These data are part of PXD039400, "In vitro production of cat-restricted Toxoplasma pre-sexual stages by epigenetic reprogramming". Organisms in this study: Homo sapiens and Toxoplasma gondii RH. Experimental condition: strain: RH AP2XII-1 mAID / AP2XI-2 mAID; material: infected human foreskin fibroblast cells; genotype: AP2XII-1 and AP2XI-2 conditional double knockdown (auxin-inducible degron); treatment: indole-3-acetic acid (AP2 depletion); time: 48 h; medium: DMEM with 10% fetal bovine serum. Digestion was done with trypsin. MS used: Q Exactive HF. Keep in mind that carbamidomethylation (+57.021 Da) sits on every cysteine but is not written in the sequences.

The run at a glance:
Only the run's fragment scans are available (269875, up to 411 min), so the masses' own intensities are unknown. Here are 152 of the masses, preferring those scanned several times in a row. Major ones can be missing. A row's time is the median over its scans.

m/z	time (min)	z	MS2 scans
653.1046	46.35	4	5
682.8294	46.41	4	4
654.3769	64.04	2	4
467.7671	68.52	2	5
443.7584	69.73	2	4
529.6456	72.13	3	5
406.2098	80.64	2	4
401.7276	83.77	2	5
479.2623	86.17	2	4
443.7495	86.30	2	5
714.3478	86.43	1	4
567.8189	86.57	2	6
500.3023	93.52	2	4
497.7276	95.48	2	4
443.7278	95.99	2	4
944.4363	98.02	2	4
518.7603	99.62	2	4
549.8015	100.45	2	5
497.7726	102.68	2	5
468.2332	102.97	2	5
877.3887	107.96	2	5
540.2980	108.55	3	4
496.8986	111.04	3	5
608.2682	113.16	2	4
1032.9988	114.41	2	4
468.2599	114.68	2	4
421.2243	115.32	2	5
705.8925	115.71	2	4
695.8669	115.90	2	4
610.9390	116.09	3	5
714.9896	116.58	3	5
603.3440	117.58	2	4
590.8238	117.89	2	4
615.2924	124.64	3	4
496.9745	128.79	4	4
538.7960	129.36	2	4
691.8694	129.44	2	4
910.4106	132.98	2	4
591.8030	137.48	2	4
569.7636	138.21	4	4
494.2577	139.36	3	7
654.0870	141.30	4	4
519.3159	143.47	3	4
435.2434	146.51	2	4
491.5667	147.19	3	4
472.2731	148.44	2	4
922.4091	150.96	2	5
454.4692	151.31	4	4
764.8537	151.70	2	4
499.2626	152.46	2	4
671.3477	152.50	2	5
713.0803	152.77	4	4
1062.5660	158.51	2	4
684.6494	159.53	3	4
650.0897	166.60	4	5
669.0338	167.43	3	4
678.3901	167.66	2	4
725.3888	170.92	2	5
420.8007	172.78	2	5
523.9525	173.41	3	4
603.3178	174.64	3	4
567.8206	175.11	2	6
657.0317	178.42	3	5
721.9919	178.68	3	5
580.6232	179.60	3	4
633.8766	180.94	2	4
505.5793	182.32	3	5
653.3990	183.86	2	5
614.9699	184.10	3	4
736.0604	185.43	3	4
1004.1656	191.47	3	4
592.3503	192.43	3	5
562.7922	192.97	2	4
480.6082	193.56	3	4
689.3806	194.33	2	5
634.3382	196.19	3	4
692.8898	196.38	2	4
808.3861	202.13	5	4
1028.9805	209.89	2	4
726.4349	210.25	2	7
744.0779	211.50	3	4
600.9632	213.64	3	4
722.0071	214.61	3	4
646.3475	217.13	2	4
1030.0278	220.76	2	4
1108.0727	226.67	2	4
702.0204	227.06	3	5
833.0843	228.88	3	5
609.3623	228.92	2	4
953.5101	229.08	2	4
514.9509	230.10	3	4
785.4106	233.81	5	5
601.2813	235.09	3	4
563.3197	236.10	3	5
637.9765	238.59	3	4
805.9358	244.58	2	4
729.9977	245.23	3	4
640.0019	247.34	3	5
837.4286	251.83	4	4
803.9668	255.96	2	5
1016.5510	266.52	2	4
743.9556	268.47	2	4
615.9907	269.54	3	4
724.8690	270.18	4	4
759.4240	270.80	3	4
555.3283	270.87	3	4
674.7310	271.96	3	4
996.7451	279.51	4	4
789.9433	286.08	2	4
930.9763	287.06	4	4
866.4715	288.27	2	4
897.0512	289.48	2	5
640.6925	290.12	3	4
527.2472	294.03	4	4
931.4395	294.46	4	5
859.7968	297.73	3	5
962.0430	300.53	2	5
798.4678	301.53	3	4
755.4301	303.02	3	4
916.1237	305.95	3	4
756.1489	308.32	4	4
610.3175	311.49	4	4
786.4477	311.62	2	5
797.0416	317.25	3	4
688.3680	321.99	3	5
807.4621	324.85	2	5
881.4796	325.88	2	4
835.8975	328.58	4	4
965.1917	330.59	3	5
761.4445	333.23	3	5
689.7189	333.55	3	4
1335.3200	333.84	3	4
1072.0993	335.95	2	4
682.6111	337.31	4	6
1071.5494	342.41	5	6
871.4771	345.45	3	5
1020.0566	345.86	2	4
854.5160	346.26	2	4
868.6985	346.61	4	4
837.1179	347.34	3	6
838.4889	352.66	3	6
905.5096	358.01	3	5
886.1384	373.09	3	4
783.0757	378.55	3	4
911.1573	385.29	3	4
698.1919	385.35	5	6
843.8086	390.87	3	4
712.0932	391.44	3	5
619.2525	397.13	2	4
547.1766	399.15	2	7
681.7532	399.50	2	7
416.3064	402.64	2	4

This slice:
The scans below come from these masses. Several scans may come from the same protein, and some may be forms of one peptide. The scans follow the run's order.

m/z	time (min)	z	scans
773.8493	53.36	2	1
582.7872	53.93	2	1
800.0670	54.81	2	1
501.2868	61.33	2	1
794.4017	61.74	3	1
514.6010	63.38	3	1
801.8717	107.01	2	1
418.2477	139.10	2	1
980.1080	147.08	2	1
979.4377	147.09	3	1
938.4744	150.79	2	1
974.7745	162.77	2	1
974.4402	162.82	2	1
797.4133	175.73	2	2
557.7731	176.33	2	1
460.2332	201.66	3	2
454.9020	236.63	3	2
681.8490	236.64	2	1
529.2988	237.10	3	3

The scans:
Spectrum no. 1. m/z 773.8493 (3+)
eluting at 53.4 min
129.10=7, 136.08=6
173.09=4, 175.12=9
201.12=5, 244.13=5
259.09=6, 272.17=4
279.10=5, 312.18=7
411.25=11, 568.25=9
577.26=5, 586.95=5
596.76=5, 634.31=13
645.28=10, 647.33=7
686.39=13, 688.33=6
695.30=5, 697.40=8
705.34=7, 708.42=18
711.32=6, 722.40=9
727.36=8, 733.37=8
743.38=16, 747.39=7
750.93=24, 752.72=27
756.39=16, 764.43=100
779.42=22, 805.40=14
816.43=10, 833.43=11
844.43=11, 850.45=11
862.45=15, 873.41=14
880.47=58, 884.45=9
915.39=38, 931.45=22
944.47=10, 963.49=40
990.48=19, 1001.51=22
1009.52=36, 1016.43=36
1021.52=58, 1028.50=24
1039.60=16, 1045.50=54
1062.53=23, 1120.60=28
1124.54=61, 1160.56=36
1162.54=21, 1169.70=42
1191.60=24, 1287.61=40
Sequence: no confident match

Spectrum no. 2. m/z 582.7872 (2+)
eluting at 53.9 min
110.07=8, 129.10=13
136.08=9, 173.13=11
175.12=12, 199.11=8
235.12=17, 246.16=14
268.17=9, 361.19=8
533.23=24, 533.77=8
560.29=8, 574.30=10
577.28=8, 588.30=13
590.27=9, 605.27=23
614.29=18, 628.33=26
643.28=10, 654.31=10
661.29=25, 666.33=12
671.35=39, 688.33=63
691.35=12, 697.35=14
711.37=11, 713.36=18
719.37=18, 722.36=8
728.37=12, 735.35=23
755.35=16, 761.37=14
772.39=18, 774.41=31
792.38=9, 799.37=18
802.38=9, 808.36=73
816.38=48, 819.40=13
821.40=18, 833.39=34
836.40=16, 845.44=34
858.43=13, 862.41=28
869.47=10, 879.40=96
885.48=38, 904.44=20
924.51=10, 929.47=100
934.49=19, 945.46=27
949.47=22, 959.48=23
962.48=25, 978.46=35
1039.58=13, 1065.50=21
Sequence: VSVAFQGDDAR
Estimated probability: 99%
Marked peaks:
175.12,y1
246.16,y2
361.19,y3
533.23,y5
661.29,y6
808.36,y7
879.40,y8
978.46,y9
1065.50,y10
643.28,y6-H2O
268.17,b3-H2O
671.35,b7-H2O

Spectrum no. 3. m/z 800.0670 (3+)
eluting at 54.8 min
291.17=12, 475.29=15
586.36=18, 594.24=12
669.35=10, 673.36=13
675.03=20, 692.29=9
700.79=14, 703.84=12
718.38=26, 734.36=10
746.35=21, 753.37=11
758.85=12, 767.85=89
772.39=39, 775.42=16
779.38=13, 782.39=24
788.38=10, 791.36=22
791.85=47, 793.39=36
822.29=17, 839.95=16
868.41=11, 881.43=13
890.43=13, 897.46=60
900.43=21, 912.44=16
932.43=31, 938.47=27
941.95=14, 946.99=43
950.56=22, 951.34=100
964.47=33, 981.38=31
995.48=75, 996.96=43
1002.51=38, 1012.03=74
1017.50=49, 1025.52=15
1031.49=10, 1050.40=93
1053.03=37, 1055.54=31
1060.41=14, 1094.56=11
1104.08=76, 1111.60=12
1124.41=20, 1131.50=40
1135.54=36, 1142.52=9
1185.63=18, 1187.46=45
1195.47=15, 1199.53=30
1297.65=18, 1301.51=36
Sequence: QTM(ox)QVDEHARPQTTLEQLQK selected as M+1
Estimated probability: 70%
Other candidates: another sequence or form (30%)
Marked peaks:
1185.63,y10
775.42,y13++
839.95,y14++
897.46,y15++
946.99,y16++
938.47,y16-NH3++
1002.51,y17-NH3++
868.41,b15-NH3++
932.43,b16-H2O++
996.96,b17-NH3++

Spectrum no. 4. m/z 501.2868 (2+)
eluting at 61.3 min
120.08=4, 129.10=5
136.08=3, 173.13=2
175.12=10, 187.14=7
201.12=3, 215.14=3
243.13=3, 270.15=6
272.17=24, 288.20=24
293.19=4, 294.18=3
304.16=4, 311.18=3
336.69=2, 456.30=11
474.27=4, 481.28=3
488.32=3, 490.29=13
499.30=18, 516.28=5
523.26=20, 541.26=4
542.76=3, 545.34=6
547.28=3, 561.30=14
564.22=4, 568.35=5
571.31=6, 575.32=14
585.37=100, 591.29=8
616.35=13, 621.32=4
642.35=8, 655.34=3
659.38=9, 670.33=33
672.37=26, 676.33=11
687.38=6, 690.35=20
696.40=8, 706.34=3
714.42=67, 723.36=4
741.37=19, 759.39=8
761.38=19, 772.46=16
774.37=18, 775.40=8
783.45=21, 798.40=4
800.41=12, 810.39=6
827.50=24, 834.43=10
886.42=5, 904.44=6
Sequence: SSIEPTVLR
Estimated probability: 99%
Marked peaks:
175.12,y1
288.20,y2
488.32,y4
585.37,y5
293.19,y5++
714.42,y6
827.50,y7
568.35,y5-NH3
696.40,y6-H2O
270.15,b3-H2O

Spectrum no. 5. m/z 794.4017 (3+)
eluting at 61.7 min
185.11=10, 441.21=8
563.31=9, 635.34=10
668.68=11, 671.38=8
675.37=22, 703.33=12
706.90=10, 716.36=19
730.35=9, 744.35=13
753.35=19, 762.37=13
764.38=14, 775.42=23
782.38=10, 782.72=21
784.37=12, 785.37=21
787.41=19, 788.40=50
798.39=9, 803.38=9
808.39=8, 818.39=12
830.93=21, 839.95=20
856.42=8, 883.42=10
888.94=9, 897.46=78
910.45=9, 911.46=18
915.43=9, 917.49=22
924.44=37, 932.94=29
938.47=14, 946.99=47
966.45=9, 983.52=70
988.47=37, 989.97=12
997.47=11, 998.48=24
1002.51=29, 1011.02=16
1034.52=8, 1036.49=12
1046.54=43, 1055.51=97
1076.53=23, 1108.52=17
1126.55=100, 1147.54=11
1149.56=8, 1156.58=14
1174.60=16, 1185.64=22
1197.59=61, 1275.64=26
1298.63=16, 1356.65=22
Sequence: QTMQVDEHARPQTTLEQLQK
Estimated probability: 99%
Marked peaks:
1185.64,y10
671.38,y11++
706.90,y12++
775.42,y13++
839.95,y14++
897.46,y15++
946.99,y16++
1011.02,y17++
1076.53,y18++
997.47,b17++
830.93,y14-H2O++
888.94,y15-NH3++
938.47,y16-NH3++
1002.51,y17-NH3++
753.35,b13-NH3++
803.38,b14-H2O++
924.44,b16-H2O++
988.47,b17-H2O++
788.40,p-H2O+++

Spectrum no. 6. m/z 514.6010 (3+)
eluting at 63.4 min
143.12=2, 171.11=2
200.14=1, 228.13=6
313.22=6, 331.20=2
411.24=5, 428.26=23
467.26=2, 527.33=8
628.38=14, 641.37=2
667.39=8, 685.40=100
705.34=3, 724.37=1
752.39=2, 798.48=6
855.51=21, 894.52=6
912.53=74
Sequence: no peptide assigned

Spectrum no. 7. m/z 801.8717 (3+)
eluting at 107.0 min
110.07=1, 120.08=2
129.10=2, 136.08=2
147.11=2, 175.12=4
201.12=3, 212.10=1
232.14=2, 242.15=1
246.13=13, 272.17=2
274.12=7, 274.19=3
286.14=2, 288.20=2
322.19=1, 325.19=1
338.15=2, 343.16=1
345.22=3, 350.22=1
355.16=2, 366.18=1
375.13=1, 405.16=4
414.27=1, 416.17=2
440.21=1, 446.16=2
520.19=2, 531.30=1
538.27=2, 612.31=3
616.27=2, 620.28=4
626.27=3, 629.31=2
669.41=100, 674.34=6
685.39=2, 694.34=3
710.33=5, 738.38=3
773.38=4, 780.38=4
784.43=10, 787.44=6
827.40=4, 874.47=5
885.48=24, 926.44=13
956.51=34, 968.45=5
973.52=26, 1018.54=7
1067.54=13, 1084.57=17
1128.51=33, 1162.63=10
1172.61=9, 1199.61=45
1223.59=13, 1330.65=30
Sequence: no confident match

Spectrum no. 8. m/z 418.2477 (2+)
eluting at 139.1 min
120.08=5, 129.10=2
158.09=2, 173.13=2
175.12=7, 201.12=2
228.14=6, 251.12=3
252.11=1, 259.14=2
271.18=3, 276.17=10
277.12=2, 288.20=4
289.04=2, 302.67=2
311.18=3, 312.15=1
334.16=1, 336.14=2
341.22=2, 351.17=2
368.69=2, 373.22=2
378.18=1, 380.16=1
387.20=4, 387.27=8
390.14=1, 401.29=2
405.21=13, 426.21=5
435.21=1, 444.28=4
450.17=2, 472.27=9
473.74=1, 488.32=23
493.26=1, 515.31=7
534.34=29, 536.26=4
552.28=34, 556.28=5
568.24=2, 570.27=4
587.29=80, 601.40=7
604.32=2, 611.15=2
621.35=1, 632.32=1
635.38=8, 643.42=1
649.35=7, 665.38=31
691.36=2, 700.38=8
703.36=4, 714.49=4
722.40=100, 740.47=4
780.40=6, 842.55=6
Sequence: LGMFVLR
Estimated probability: 99%
Marked peaks:
175.12,y1
288.20,y2
387.27,y3
534.34,y4
665.38,y5
722.40,y6
158.09,y1-NH3
271.18,y2-NH3
336.14,GMF internal
378.18,MFV internal
435.21,GMFV internal
120.08,immonium F
Apparently also in the isolation window: RAPFDLFETR (3+), giving y2 276.17, y3 405.21, b4 472.27, y4 552.28, b5 587.29, b6 700.38, y6 780.40

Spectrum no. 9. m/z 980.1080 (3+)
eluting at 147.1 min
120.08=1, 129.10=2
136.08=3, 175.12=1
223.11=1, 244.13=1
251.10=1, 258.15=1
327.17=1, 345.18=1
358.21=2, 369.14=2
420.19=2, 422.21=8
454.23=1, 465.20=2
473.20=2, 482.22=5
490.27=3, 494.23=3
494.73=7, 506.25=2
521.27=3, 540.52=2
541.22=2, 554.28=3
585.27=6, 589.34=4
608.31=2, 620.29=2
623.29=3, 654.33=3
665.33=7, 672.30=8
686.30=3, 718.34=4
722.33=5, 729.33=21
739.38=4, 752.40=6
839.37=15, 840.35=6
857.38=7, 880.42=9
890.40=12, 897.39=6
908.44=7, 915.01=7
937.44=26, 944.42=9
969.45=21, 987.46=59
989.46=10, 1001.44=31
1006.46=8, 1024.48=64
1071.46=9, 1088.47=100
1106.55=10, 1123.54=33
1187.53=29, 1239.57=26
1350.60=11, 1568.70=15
Sequence: VKDFVYSEGVDMESYVSGSQGSYM(ox)QK selected as M+2
Estimated probability: 99%
Marked peaks:
422.21,y3
585.27,y4
672.30,y5
729.33,y6
857.38,y7
944.42,y8
1001.44,y9
1088.47,y10
1187.53,y11
1350.60,y12
490.27,b4
589.34,b5
752.40,b6
1239.57,b11
620.29,b11++
129.10,y1-H2O
258.15,y2-NH3
358.21,y3-CH4SO
521.27,y4-CH4SO
665.33,y6-CH4SO
839.37,y7-H2O
840.35,y7-NH3
420.19,y7-H2O++
937.44,y9-CH4SO
1071.46,y10-NH3
1123.54,y11-CH4SO
1106.55,b10-H2O
554.28,b10-NH3++
1568.70,b14-H2O
223.11,YS-CO internal
244.13,KD internal
251.10,YS internal
120.08,immonium F
136.08,immonium Y

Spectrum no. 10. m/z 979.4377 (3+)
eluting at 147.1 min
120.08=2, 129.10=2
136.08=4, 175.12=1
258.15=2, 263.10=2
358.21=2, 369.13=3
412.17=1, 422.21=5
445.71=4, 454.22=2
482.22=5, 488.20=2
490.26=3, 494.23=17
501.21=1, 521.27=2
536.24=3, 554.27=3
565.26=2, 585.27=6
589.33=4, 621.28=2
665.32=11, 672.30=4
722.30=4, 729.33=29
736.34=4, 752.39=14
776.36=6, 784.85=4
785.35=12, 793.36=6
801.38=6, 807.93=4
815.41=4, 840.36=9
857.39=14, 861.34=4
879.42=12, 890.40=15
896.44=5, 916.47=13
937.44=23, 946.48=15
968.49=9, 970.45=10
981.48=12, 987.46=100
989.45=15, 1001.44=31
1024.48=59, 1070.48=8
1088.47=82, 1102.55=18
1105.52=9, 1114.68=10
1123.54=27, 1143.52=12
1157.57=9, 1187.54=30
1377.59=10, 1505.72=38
Sequence: VKDFVYSEGVDMESYVSGSQGSYM(ox)QK
Estimated probability: 90%
Marked peaks:
422.21,y3
585.27,y4
672.30,y5
729.33,y6
857.39,y7
1001.44,y9
501.21,y9++
1088.47,y10
1187.54,y11
490.26,b4
589.33,b5
752.39,b6
968.49,b8
129.10,y1-H2O
258.15,y2-NH3
358.21,y3-CH4SO
521.27,y4-CH4SO
840.36,y7-NH3
937.44,y9-CH4SO
1024.48,y10-CH4SO
1123.54,y11-CH4SO
554.27,b10-NH3++
784.85,b14-H2O++
785.35,b14-NH3++
120.08,immonium F
136.08,immonium Y

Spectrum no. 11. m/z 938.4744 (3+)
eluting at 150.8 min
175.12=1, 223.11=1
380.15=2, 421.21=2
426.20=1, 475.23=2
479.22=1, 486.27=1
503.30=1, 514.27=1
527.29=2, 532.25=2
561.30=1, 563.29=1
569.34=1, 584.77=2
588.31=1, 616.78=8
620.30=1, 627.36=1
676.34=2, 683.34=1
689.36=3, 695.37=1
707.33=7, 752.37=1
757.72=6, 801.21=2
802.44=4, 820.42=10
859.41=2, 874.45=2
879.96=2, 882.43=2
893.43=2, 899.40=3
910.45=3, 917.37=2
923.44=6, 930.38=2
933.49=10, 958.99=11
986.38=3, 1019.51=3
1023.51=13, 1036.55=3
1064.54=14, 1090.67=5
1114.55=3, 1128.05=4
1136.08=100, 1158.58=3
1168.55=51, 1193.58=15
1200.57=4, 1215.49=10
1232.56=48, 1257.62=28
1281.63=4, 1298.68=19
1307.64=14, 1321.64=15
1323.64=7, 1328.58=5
Sequence: VTVGGEPQEASAFESALSPGSPSSLRPR
Estimated probability: 90%
Marked peaks:
175.12,y1
527.29,y10++
627.36,y12++
879.96,y17++
958.99,y19++
1023.51,y20++
1136.08,y22++
1200.57,y23++
1257.62,y25++
1036.55,y10-NH3
426.20,PQEA internal
Apparently also in the isolation window: YSSDVQEMILSSATADR (2+), giving y6 620.30, y7 707.33, y8 820.42, y10 1064.54, y12 1321.64

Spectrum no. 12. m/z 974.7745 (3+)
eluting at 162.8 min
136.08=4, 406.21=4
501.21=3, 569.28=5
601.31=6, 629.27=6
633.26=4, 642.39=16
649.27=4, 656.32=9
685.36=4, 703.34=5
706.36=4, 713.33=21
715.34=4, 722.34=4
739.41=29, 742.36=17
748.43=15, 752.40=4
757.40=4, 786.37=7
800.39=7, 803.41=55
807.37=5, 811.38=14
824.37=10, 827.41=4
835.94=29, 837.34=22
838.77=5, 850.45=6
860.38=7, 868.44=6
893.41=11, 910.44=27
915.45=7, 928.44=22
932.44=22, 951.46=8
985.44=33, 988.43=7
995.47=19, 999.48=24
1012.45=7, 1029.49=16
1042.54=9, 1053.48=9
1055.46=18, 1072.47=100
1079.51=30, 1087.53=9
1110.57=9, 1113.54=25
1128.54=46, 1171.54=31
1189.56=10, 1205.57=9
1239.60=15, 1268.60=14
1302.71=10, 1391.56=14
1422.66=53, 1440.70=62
Sequence: VKDFVYSEGVDMESYVSGSQGSYMQK selected as M+2
Estimated probability: 90%
Marked peaks:
406.21,y3
569.28,y4
656.32,y5
713.33,y6
985.44,y9
1072.47,y10
1171.54,y11
752.40,b6
1239.60,b11
824.37,y7-NH3
1055.46,y10-NH3
951.46,b8-NH3
988.43,b18-NH3++
136.08,immonium Y

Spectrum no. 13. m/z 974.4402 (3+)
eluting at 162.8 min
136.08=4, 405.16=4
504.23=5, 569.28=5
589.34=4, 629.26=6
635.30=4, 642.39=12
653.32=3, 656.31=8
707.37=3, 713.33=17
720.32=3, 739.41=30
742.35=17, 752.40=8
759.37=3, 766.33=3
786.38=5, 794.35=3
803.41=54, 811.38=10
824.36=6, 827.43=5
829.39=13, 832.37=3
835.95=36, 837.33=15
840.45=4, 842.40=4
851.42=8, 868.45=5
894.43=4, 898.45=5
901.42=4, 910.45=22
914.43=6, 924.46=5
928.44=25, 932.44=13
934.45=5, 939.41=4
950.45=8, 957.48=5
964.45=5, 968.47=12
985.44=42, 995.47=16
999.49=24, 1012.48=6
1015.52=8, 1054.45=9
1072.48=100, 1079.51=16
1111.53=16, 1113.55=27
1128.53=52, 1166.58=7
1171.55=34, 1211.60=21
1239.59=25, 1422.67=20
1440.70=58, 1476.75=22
Sequence: VKDFVYSEGVDMESYVSGSQGSYMQK selected as M+1
Estimated probability: 90%
Marked peaks:
569.28,y4
656.31,y5
713.33,y6
928.44,y8
985.44,y9
1072.48,y10
1171.55,y11
589.34,b5
752.40,b6
968.47,b8
1239.59,b11
824.36,y7-NH3
1054.45,y10-H2O
832.37,y15-H2O++
939.41,y17-H2O++
1211.60,a11
136.08,immonium Y

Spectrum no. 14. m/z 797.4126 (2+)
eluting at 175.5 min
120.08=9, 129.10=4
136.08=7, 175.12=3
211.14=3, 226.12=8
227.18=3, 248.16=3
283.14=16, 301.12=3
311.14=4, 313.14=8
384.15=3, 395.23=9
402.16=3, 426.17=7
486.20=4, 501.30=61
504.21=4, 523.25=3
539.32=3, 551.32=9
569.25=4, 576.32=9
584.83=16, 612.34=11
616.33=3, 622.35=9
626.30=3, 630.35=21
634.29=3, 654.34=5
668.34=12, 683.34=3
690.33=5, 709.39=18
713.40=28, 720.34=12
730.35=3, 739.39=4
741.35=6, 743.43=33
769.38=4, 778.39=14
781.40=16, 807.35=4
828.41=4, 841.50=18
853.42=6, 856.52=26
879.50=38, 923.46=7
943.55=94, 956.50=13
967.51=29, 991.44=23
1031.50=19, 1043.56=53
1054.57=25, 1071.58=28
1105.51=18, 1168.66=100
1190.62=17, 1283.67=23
Sequence: FYDPQSLLEPSGLK
Estimated probability: 99%
Marked peaks:
501.30,y5
630.35,y6
743.43,y7
856.52,y8
943.55,y9
1168.66,y11
584.83,y11++
311.14,b2
426.17,b3
129.10,y1-H2O
612.34,y6-H2O
1054.57,y10-NH3
576.32,y11-NH3++
283.14,a2
226.12,PQ internal
227.18,LL internal
504.21,YDPQ internal
539.32,PQSLL internal
120.08,immonium F
136.08,immonium Y

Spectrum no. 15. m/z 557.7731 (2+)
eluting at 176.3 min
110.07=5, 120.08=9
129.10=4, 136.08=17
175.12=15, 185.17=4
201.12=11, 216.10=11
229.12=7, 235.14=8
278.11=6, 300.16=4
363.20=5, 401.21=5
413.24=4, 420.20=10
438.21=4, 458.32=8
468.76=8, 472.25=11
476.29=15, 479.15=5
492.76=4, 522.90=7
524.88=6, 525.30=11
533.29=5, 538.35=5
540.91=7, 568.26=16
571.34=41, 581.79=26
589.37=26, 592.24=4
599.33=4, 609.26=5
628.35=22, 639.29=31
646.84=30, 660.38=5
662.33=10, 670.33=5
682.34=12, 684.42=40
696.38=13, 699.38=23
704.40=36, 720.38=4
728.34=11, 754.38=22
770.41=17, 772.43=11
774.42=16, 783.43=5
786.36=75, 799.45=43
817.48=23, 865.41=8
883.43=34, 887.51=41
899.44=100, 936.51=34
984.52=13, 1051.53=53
Sequence: SQLFAMFDR
Estimated probability: 99%
Marked peaks:
175.12,y1
568.26,y4
639.29,y5
786.36,y6
899.44,y7
216.10,b2
120.08,immonium F

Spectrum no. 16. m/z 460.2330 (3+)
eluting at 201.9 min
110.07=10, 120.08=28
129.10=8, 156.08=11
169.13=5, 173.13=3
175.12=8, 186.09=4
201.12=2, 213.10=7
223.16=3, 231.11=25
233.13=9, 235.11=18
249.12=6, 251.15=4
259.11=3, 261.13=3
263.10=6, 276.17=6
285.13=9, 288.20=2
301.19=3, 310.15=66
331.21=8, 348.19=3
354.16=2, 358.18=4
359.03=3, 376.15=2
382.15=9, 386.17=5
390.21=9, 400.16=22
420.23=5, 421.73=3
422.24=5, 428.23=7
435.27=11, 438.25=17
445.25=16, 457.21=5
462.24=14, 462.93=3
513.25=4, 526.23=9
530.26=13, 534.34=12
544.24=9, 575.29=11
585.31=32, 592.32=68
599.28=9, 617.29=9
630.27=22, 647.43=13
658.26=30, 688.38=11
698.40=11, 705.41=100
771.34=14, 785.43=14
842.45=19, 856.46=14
Sequence: M(ox)LDFASLFKPGH
Estimated probability: 99%
Marked peaks:
156.08,y1
213.10,y2
310.15,y3
438.25,y4
585.31,y5
698.40,y6
785.43,y7
856.46,y8
261.13,b2
376.15,b3
420.23,y4-H2O
530.26,b5-CH4SO
617.29,b6-CH4SO
575.29,b10-NH3++
233.13,a2
348.19,SLF internal
110.07,immonium H
120.08,immonium F
Apparently also in the isolation window: EFDFHLFNVGR (3+), giving y1 175.12, y3 331.21, y4 445.25, y5 592.32, y6 705.41

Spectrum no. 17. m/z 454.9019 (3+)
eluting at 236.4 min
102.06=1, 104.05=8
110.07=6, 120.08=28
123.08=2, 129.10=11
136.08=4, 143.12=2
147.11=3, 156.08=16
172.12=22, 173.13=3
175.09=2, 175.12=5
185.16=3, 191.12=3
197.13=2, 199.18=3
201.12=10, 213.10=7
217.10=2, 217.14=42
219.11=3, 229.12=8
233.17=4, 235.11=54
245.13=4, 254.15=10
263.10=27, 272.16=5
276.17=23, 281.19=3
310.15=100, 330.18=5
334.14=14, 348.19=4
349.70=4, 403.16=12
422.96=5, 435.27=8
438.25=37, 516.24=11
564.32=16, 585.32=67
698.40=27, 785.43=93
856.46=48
Against scan 16, the neutral mass is about 15.99 Da lighter. The peaks in common include that scan's y1, y2, y3, y4, y5, y6, y7 and y8. Moved by the same mass: scan 16's b2 to 245.13.
Sequence: MLDFASLFKPGH
Estimated probability: 99%
Marked peaks:
156.08,y1
213.10,y2
310.15,y3
438.25,y4
585.32,y5
698.40,y6
349.70,y6++
785.43,y7
856.46,y8
245.13,b2
217.14,a2
173.13,SL-CO internal
191.12,FA-CO internal
201.12,SL internal
219.11,FA internal
229.12,LD internal
235.11,DF-CO internal
254.15,ASL-H2O internal
263.10,DF internal
272.16,ASL internal
276.17,FK internal
330.18,SLF-H2O internal
334.14,DFA internal
348.19,SLF internal
104.05,immonium M
110.07,immonium H
120.08,immonium F

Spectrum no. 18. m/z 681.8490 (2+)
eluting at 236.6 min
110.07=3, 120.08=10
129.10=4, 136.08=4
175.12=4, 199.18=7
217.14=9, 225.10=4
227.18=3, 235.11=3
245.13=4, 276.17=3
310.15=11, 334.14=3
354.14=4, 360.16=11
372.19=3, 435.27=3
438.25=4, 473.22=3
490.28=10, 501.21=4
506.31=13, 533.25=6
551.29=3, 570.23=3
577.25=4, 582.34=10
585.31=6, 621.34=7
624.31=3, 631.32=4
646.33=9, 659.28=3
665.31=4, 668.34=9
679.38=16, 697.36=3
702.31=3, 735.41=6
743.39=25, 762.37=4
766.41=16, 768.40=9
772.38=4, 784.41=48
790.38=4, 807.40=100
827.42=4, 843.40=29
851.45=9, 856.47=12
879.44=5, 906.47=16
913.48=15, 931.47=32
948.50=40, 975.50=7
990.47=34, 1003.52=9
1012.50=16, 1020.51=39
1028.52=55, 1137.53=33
The same neutral mass as scan 17, at another charge and at about the same time. Shared peaks include scan 17's b2, y3, y4, y5 and y8.
Sequence: MLDFASLFKPGH
Estimated probability: 90%
Marked peaks:
310.15,y3
438.25,y4
585.31,y5
856.47,y8
1003.52,y9
245.13,b2
360.16,b3
665.31,b6
768.40,y7-NH3
217.14,a2
110.07,immonium H
120.08,immonium F

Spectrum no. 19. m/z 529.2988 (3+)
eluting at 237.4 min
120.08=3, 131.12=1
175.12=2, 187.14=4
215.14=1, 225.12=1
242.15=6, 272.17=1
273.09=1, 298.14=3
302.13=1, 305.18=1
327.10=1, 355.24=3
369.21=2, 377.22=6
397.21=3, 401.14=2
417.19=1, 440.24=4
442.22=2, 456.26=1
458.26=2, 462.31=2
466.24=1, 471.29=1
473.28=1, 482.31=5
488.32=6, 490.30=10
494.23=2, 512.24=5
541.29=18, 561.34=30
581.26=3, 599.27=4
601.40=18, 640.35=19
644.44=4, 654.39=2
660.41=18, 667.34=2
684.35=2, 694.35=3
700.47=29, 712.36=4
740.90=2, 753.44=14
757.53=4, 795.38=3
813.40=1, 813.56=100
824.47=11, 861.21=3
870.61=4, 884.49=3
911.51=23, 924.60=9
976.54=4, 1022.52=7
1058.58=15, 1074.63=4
Sequence: TLPAEVDSLVALTTR
Estimated probability: 99%
Marked peaks:
175.12,y1
377.22,y3
490.30,y4
561.34,y5
660.41,y6
1074.63,y10
215.14,b2
813.40,b8
473.28,y4-NH3
272.17,y5-H2O++
795.38,b8-H2O
187.14,a2

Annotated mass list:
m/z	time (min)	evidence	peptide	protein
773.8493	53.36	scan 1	no label	-
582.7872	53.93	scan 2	VSVAFQGDDAR	Uncharacterized protein (A0A0F7V8J3)
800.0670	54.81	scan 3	QTM(ox)QVDEHARPQTTLEQLQK selected as M+1 (uncertain)	ACAA2, if the peptide is right
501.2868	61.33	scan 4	SSIEPTVLR	Uncharacterized protein (A0A0F7V8J3)
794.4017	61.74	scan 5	QTMQVDEHARPQTTLEQLQK	ACAA2
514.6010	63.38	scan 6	no label	-
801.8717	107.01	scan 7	no label	-
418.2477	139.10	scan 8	LGMFVLR	Uncharacterized protein (A0A0F7V8J3)
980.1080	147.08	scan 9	VKDFVYSEGVDMESYVSGSQGSYM(ox)QK selected as M+2	Uncharacterized protein (A0A0F7V8J3)
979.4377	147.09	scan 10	VKDFVYSEGVDMESYVSGSQGSYM(ox)QK	Uncharacterized protein (A0A0F7V8J3)
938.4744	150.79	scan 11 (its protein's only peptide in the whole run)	VTVGGEPQEASAFESALSPGSPSSLRPR	Trimethylguanosine synthase (B9QGW8) (rests on one peptide)
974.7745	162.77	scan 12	VKDFVYSEGVDMESYVSGSQGSYMQK selected as M+2	Uncharacterized protein (A0A0F7V8J3)
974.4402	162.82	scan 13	VKDFVYSEGVDMESYVSGSQGSYMQK selected as M+1	Uncharacterized protein (A0A0F7V8J3)
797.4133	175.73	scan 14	FYDPQSLLEPSGLK	Uncharacterized protein (A0A0F7V8J3)
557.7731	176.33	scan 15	SQLFAMFDR	ABC transporter, putative (A0A0F7VCT1)
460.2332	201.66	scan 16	M(ox)LDFASLFKPGH	Uncharacterized protein (A0A0F7V8J3)
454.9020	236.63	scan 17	MLDFASLFKPGH	Uncharacterized protein (A0A0F7V8J3)
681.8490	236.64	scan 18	MLDFASLFKPGH	Uncharacterized protein (A0A0F7V8J3)
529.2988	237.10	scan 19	TLPAEVDSLVALTTR	Uncharacterized protein (A0A0F7V8J3)

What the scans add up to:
- Scans 2, 4, 8, 9, 10, 12, 13, 14, 16, 17, 18 and 19: 7 peptides of Uncharacterized protein (BN1205_030670, A0A0F7V8J3, Toxoplasma gondii). These scans cover residues 92-102, 402-427, 432-445, 471-479, 527-533, 575-589 and 660-671 of its 671 residues.